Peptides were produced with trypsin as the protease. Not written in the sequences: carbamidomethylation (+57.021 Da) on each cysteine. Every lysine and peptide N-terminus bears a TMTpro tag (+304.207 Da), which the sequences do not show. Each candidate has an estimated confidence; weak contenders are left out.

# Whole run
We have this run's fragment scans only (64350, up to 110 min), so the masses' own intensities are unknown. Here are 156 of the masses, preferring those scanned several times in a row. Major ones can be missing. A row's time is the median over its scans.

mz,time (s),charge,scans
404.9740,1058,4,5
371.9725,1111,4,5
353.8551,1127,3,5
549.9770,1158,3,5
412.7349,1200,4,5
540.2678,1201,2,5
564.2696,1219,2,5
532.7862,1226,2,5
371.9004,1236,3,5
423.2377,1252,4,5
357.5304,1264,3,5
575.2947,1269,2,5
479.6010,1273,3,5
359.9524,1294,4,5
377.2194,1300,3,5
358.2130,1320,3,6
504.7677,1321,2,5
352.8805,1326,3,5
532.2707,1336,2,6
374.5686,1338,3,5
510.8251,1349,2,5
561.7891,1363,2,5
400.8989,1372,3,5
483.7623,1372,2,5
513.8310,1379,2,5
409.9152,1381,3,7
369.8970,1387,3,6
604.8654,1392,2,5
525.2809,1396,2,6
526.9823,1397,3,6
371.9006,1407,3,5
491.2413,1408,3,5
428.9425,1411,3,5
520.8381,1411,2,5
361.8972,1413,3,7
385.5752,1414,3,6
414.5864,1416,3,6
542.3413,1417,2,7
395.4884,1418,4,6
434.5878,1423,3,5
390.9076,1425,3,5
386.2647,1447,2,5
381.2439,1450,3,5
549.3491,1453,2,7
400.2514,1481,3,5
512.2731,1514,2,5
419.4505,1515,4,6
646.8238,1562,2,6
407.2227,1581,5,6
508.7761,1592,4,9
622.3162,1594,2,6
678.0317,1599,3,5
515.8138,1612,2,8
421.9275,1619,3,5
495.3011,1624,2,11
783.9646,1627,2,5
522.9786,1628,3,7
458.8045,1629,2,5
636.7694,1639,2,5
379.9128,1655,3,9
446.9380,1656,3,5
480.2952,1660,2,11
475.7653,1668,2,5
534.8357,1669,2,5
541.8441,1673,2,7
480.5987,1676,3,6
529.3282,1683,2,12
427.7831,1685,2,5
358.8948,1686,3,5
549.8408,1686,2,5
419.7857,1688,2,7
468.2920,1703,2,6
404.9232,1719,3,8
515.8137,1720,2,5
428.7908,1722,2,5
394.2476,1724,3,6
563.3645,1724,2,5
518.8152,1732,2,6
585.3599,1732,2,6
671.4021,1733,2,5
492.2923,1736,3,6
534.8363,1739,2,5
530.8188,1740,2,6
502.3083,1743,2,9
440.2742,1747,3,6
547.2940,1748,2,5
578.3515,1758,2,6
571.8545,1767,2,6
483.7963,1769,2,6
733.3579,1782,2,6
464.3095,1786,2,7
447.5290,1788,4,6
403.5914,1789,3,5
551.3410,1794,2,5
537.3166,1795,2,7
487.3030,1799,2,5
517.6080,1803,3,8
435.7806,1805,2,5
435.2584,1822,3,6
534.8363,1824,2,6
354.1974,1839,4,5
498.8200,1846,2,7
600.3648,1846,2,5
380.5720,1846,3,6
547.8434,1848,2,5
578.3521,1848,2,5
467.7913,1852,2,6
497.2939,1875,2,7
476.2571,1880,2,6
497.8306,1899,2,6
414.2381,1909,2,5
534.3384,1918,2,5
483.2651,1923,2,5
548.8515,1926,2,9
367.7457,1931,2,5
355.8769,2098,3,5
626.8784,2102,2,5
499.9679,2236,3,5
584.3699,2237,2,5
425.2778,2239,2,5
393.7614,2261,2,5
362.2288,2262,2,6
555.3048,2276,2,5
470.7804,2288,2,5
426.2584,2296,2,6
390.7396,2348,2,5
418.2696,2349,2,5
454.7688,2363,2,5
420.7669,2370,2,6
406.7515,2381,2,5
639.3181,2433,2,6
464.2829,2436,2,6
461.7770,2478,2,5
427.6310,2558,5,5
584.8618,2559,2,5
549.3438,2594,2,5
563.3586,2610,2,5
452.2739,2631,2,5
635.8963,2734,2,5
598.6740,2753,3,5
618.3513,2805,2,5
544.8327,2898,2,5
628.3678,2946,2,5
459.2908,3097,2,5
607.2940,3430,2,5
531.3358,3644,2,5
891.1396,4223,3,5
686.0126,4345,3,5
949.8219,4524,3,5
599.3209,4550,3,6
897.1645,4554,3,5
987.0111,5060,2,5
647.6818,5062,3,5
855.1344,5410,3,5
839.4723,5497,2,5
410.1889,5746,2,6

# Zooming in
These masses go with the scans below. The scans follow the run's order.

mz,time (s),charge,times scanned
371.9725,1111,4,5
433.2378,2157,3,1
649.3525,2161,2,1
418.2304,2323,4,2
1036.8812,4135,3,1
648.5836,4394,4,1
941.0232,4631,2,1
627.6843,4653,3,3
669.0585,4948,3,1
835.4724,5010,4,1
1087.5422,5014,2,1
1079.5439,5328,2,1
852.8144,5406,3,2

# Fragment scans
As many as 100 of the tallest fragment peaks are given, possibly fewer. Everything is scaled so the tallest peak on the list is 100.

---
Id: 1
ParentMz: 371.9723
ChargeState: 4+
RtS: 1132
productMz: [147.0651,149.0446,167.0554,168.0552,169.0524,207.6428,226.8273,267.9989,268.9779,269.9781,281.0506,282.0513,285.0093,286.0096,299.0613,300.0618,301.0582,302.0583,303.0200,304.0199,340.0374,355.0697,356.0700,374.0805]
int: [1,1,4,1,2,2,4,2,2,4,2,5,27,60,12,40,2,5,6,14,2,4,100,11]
Fragment matches: no ion series assigned
Leading candidate: HQGGGHKR 0.60

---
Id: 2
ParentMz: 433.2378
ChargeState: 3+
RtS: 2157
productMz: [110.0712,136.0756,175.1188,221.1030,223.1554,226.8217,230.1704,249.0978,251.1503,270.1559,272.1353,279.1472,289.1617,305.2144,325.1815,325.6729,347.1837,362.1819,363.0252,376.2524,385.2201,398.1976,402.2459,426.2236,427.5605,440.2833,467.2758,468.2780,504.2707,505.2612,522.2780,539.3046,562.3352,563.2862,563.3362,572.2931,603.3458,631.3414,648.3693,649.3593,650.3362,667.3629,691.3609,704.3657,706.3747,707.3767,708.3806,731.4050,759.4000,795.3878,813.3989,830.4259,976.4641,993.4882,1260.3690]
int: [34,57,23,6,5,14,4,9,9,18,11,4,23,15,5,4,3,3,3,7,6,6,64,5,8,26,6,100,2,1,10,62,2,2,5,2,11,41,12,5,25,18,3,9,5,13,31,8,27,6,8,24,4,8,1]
Fragment matches: Imm-H 110.0712, Imm-Y 136.0756, y(1) 175.1188, int(HL-CO) 223.1554, int(HL) 251.1503, y(4)++ 270.1559, y(2)-NH3 272.1353, y(2) 289.1617, tag ion 305.2144, y(5)-NH3++ 325.6729, y(3)-NH3 385.2201, y(3) 402.2459, precursor-NH3+++ 427.5605, a(1) 440.2833, b(1) 468.2780, y(4)-NH3 522.2780, y(4) 539.3046, a(2) 603.3458, b(2) 631.3414, y(5)-NH3 650.3362, y(5) 667.3629, a(3) 731.4050, b(3) 759.4000, y(6)-NH3 813.3989, y(6) 830.4259
Leading candidate: YYQHLNR 0.99

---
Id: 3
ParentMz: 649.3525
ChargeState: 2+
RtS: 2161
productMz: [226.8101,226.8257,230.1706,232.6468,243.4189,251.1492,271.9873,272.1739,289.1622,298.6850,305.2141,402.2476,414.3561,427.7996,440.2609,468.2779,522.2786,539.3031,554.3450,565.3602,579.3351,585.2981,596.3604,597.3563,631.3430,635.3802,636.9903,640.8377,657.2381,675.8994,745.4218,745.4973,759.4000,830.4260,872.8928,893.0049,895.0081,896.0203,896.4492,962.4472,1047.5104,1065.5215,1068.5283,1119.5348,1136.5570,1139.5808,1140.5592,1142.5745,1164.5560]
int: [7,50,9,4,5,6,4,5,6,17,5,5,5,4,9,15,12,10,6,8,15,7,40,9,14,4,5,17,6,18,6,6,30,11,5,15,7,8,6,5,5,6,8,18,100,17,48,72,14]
The same neutral mass as scan 2, at another charge and at about the same time. Shared peaks include scan 2's b(1), b(2), b(3), y(2), y(3), y(4) and y(6).
Fragment matches: y(2) 289.1622, tag ion 305.2141, y(3) 402.2476, b(1) 468.2779, y(4)-NH3 522.2786, y(4) 539.3031, b(2) 631.3430, precursor-NH3++ 640.8377, b(3) 759.4000, y(6) 830.4260, b(4) 896.4492
Leading candidate: YYQHLNR 0.99

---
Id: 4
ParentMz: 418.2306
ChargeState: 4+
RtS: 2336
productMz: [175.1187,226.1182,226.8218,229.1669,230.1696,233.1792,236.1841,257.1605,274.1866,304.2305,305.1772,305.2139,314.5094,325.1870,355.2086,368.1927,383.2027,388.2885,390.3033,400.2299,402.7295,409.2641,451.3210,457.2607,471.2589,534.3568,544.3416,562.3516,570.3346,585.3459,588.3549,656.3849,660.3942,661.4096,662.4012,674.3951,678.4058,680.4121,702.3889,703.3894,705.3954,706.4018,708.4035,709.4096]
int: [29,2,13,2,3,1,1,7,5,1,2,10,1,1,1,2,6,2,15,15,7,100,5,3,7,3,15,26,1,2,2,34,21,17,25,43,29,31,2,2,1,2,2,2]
Fragment matches: no ion series assigned
Leading candidate: unassigned

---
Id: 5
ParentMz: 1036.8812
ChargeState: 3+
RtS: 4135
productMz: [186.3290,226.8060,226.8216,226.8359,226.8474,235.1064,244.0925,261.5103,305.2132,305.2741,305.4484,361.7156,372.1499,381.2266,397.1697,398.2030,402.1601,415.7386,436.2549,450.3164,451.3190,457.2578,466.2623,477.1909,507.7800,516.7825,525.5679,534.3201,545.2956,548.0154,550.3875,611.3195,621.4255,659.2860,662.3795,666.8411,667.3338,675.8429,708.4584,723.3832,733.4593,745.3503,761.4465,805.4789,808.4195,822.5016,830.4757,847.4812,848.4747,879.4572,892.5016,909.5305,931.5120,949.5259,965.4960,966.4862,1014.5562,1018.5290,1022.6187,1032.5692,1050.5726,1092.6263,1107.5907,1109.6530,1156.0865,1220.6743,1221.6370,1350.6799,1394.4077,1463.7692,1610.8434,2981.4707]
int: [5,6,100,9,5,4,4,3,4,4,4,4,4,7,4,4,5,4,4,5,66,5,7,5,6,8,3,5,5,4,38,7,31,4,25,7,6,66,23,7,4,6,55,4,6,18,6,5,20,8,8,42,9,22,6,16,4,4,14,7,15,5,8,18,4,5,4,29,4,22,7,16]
Fragment matches: int(FS) 235.1064, int(NE) 244.0925, tag ion 305.2132, int(TGNE) 402.1601, y(1) 451.3190, b(3) 534.3201, y(2) 550.3875, y(3) 621.4255, b(4) 662.3795, y(4) 708.4584, b(5) 761.4465, y(5)-NH3 805.4789, y(5) 822.5016, b(6)-H2O 830.4757, b(6) 848.4747, y(6)-NH3 892.5016, y(6) 909.5305, b(7)-H2O 931.5120, b(7) 949.5259, y(7) 1022.6187, b(8)-H2O 1032.5692, b(8) 1050.5726, y(8)-NH3 1092.6263, b(9) 1107.5907, y(8) 1109.6530, y(9)-NH3 1220.6743, b(10) 1221.6370, b(11) 1350.6799, b(12) 1463.7692, b(13) 1610.8434
Leading candidate: AGTQVSTTGNEIFSSSQSLSNSAVK 0.99

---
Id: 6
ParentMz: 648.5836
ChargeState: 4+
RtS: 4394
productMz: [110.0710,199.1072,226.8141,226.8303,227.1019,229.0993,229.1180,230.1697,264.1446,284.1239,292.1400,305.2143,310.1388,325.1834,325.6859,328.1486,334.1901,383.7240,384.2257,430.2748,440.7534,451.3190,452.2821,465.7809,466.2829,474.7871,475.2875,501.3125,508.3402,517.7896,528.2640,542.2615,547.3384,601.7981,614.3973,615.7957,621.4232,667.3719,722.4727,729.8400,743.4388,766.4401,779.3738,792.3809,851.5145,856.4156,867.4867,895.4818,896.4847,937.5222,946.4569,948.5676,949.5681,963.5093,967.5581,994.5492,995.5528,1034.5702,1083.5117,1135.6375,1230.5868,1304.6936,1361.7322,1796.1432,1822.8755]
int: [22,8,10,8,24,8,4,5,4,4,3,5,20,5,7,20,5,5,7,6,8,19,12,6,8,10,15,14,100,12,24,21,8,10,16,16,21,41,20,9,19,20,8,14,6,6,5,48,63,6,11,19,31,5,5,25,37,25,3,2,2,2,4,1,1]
Fragment matches: Imm-H 110.0710, int(PGH) 292.1400, tag ion 305.2143, y(4) 430.2748, y(8)++ 440.7534, y(5) 501.3125, y(10)++ 517.7896, b(7)++ 542.2615, y(6) 614.3973, b(8)++ 615.7957, b(10)++ 729.8400, y(7) 743.4388, b(11)++ 779.3738, b(4) 792.3809, b(13)++ 856.4156, y(9) 937.5222, b(6) 946.4569, y(10) 1034.5702, b(7) 1083.5117, b(8) 1230.5868, y(13) 1361.7322
Leading candidate: DEWGPGHFPMVPGHEIAGVVR 0.99
Further peaks fit a co-eluting peptide: FSQVEVPETLGK, 3+, precursor 648.04. Ions: y(1) 451.3190, y(2) 508.3402, y(3) 621.4232, b(3) 667.3719, y(4) 722.4727, b(4) 766.4401, y(5) 851.5145, b(5) 895.4818, y(6) 948.5676, b(6) 994.5492

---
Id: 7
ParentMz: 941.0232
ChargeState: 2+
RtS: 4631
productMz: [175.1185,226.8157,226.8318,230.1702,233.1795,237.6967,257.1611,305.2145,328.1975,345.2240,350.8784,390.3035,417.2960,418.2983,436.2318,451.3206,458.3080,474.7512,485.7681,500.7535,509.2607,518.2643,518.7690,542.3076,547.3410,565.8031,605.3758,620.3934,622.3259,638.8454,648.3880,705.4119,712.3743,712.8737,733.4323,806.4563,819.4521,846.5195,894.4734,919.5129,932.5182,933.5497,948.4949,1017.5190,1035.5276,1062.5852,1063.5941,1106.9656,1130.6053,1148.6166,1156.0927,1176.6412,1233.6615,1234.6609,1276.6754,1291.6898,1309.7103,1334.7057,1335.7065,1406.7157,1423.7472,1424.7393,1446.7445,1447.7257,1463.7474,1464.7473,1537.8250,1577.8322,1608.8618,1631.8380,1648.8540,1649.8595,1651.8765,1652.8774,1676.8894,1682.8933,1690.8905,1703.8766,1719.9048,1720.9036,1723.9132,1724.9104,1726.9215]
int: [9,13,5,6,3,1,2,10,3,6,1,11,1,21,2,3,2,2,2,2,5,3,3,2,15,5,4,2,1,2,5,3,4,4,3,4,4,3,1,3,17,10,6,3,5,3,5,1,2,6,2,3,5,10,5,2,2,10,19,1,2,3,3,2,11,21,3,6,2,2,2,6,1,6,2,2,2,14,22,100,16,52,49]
Fragment matches: y(1) 175.1185, y(2)-NH3 257.1611, tag ion 305.2145, y(3)-NH3 328.1975, y(3) 345.2240, a(1) 390.3035, b(1) 418.2983, y(4) 458.3080, b(2) 547.3410, y(5) 605.3758, a(3) 620.3934, b(3) 648.3880, b(4) 705.4119, y(6) 733.4323, b(5) 819.4521, y(7) 846.5195, precursor-NH3++ 932.5182, y(8) 933.5497, b(6) 948.4949, b(7)-H2O 1017.5190, b(7) 1035.5276, y(9) 1062.5852, b(8)-H2O 1130.6053, b(8) 1148.6166, y(10) 1176.6412, y(11) 1233.6615, b(9) 1276.6754, y(12) 1334.7057, b(10)-NH3 1406.7157, b(10) 1423.7472, b(10) 13C 1424.7393, y(13) 1463.7474
Leading candidate: LETGNESLQFIAVR 0.99

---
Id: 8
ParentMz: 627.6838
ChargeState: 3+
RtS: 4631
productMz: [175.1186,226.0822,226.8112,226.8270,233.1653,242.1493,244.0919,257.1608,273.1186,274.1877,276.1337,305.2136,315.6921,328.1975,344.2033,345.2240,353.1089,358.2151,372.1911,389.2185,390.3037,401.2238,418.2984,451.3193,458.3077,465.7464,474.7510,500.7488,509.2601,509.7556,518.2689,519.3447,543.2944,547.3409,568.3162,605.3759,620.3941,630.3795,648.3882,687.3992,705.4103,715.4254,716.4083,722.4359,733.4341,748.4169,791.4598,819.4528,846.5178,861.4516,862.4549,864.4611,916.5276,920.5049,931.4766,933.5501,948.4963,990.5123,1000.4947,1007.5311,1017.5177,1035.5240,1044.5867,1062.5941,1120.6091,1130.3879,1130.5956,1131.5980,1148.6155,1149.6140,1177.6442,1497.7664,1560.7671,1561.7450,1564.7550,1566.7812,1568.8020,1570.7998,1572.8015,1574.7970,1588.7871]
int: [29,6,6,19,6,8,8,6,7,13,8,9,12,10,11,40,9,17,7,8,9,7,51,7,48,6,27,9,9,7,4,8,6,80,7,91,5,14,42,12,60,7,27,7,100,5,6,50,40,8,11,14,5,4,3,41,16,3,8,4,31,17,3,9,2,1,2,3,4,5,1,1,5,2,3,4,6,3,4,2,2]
The same neutral mass as scan 7, in a different charge state and at about the same time. Recurring here: scan 7's y(1), y(3), y(4), y(5), y(6), y(7), y(8) and y(9).
Fragment matches: y(1) 175.1186, int(NE-H2O) 226.0822, int(LQ) 242.1493, int(NE) 244.0919, y(2)-NH3 257.1608, int(TGN) 273.1186, y(2) 274.1877, int(QF) 276.1337, tag ion 305.2136, y(3)-NH3 328.1975, y(3) 345.2240, int(LQF) 389.2185, a(1) 390.3037, b(1) 418.2984, y(4) 458.3077, a(2) 519.3447, b(2) 547.3409, y(5) 605.3759, a(3) 620.3941, b(3)-H2O 630.3795, b(3) 648.3882, b(4)-H2O 687.3992, b(4) 705.4103, y(6)-NH3 716.4083, y(6) 733.4341, a(5) 791.4598, b(5) 819.4528, y(7) 846.5178, y(8)-NH3 916.5276, a(6) 920.5049, b(6)-NH3 931.4766, y(8) 933.5501, b(6) 948.4963, a(7) 1007.5311, b(7)-H2O 1017.5177, b(7) 1035.5240, y(9)-H2O 1044.5867, y(9) 1062.5941, a(8) 1120.6091, b(8)-H2O 1130.5956, b(8)-H2O 13C 1131.5980, b(8) 1148.6155, b(8) 13C 1149.6140
Leading candidate: LETGNESLQFIAVR 0.99

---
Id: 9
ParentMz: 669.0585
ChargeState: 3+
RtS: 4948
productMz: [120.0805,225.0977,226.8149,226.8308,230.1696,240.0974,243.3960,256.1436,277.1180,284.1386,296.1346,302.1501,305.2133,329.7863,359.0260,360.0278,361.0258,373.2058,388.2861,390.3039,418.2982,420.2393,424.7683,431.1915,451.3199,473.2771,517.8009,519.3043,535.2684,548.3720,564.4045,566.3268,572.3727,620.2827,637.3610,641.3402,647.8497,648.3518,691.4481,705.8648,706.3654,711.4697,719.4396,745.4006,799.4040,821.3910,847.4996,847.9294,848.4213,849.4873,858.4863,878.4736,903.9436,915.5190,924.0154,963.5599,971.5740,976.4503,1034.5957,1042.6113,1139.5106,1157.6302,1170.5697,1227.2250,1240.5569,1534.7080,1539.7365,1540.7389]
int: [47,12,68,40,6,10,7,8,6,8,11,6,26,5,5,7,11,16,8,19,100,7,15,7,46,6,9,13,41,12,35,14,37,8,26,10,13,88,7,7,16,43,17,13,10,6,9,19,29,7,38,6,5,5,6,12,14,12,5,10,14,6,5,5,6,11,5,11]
Fragment matches: Imm-F 120.0805, tag ion 305.2133, b(1) 420.2393, y(4)++ 424.7683, y(1) 451.3199, y(6)++ 517.8009, b(2) 535.2684, y(2) 564.4045, b(9)++ 647.8497, b(3) 648.3518, y(3) 711.4697, b(4) 745.4006, b(5) 858.4863, y(5) 963.5599, b(6) 971.5740, y(6) 1034.5957, b(7) 1042.6113, b(8) 1157.6302
Leading candidate: DDIPLLAN[Deamidated]HFLK 0.99

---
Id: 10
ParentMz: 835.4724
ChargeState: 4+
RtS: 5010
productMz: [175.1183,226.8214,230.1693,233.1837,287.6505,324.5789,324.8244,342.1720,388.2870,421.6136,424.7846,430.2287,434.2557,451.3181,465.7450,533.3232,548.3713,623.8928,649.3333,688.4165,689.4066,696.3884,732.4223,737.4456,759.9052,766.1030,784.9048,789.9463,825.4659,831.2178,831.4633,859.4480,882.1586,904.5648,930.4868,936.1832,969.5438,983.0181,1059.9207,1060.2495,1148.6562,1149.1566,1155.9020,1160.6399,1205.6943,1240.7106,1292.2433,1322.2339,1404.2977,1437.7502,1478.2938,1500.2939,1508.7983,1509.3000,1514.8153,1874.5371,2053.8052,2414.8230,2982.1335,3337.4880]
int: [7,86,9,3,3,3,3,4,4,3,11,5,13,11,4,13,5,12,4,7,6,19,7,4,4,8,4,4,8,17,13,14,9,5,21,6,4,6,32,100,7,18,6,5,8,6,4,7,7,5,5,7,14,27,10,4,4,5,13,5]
Fragment matches: y(1) 175.1183, y(4)++ 424.7846, b(1) 434.2557, b(2) 533.3232, y(8)++ 623.8928, y(9)++ 688.4165, y(12)+++ 689.4066, b(3) 696.3884, y(13)+++ 732.4223, y(14)+++ 766.1030, precursor-NH3++++ 831.2178, precursor-NH3++++ 13C 831.4633, b(4) 859.4480, y(10)++ 904.5648, b(5) 930.4868, y(18)+++ 936.1832, y(14)++ 1148.6562, y(14)++ 13C 1149.1566, y(16)++ 1240.7106, y(17)++ 1322.2339
Leading candidate: EVYYALTEEEKEGVLEQLKR 0.99

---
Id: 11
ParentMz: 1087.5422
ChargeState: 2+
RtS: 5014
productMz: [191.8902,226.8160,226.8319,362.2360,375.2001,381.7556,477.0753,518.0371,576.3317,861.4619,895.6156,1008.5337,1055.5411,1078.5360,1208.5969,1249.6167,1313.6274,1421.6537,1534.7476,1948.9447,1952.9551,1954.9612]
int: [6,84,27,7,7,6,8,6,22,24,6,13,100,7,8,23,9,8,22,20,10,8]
Fragment matches: b(1) 362.2360, y(3) 375.2001, b(3) 576.3317, b(6) 861.4619, b(7) 1008.5337, precursor-CH4SO++ 1055.5411, precursor-H2O++ 1078.5360, y(11)-CH4SO 1249.6167, y(11) 1313.6274, y(14)-CH4SO 1534.7476
Leading candidate: GVDLGDFPVM[Oxidation]TFAEAER 0.90

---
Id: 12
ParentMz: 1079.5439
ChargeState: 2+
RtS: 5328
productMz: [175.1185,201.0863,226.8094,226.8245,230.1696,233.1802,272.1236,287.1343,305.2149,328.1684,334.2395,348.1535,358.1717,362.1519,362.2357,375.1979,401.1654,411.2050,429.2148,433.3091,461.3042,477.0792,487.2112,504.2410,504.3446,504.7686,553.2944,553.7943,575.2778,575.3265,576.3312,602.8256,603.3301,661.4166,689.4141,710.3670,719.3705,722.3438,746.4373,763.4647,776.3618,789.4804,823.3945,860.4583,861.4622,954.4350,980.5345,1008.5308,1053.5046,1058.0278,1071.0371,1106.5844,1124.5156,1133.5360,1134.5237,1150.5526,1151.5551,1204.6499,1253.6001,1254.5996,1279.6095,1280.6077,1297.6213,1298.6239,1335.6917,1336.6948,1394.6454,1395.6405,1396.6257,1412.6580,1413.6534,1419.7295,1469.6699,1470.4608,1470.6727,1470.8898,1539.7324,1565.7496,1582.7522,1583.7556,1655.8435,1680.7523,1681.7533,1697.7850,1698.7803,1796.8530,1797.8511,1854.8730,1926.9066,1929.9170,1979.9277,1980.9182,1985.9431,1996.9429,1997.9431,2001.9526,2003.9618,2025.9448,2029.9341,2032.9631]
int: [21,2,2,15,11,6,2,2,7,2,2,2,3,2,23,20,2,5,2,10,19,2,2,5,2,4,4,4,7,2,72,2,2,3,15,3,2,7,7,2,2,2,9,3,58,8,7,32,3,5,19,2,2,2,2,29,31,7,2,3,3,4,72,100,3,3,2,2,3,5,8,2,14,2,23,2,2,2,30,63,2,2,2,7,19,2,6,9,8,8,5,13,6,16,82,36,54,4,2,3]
Relative to scan 11, the neutral mass is about 16.00 Da lighter. Shared peaks include scan 11's b(1), b(3), b(6), b(7) and y(3). Shifted by that mass: that scan's y(11) to 1297.6213.
Fragment matches: y(1) 175.1185, int(AE) 201.0863, int(AEA) 272.1236, y(2)-NH3 287.1343, tag ion 305.2149, int(PVM) 328.1684, a(1) 334.2395, int(FAE) 348.1535, y(3)-NH3 358.1717, b(1) 362.2357, y(3) 375.1979, int(DLGD) 401.1654, int(PVMT) 429.2148, a(2) 433.3091, b(2) 461.3042, y(4)-NH3 487.2112, y(4) 504.2410, y(5) 575.2778, b(3) 576.3312, a(4) 661.4166, b(4) 689.4141, y(6) 722.3438, b(5) 746.4373, y(7) 823.3945, b(6) 861.4622, y(8) 954.4350, a(7) 980.5345, b(7) 1008.5308, y(9) 1053.5046, precursor-NH3++ 1071.0371, y(10)-NH3 1133.5360, y(10) 1150.5526, y(10) 13C 1151.5551, b(9) 1204.6499, y(11)-H2O 1279.6095, y(11)-NH3 1280.6077, y(11) 1297.6213, y(11) 13C 1298.6239, b(10) 1335.6917, b(10) 13C 1336.6948, y(12)-H2O 1394.6454, y(12)-H2O 13C 1395.6405, y(12) 1412.6580, y(12) 13C 1413.6534, y(13) 1469.6699, y(13) 13C 1470.6727, y(14) 1582.7522, y(15)-NH3 1680.7523, y(15)-NH3 13C 1681.7533, y(15) 1697.7850, y(16) 1796.8530
Leading candidate: GVDLGDFPVMTFAEAER 0.99

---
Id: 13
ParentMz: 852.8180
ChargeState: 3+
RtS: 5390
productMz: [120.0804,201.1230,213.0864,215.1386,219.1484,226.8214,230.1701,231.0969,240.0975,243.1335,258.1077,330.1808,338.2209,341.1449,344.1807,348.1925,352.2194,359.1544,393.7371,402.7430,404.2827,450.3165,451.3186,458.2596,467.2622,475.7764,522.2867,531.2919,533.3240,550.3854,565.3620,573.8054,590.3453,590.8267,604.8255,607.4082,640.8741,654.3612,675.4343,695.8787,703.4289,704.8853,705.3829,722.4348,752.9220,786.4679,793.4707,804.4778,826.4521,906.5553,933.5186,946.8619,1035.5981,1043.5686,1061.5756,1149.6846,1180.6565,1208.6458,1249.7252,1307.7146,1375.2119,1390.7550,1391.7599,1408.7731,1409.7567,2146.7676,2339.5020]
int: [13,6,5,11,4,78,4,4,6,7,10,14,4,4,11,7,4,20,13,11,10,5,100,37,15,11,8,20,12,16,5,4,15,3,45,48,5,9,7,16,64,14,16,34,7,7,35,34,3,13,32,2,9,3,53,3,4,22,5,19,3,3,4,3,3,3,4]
Fragment matches: Imm-F 120.0804, int(VT) 201.1230, int(TE-H2O) 213.0864, int(IT) 215.1386, int(TE) 231.0969, int(EQ-H2O) 240.0975, int(LE) 243.1335, int(EQ) 258.1077, int(FVT-H2O) 330.1808, int(TEQ-H2O) 341.1449, int(ITE) 344.1807, int(FVT) 348.1925, int(TEQ) 359.1544, b(1) 404.2827, y(1) 451.3186, b(2) 533.3240, y(2) 550.3854, b(3) 590.3453, y(3) 607.4082, a(4) 675.4343, b(4) 703.4289, y(4) 722.4348, b(5)-H2O 786.4679, y(5) 793.4707, b(5) 804.4778, y(6) 906.5553, b(6) 933.5186, y(7) 1035.5981, b(7)-H2O 1043.5686, b(7) 1061.5756, a(8) 1180.6565, b(8) 1208.6458, y(9) 1249.7252, b(9) 1307.7146, b(10)-H2O 1390.7550, b(10)-H2O 13C 1391.7599, b(10) 1408.7731
Leading candidate: VEGITEQFVTLEIADGVK 0.99

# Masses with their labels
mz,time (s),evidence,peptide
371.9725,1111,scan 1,HQGGGHKR (uncertain)
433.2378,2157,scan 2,YYQHLNR
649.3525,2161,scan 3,YYQHLNR
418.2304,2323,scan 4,unlabelled
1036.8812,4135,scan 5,AGTQVSTTGNEIFSSSQSLSNSAVK
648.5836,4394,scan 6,DEWGPGHFPMVPGHEIAGVVR
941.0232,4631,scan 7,LETGNESLQFIAVR
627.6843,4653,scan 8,LETGNESLQFIAVR
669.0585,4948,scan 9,DDIPLLAN[Deamidated]HFLK
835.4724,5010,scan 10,EVYYALTEEEKEGVLEQLKR
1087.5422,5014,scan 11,GVDLGDFPVM[Oxidation]TFAEAER
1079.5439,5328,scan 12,GVDLGDFPVMTFAEAER
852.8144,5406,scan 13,VEGITEQFVTLEIADGVK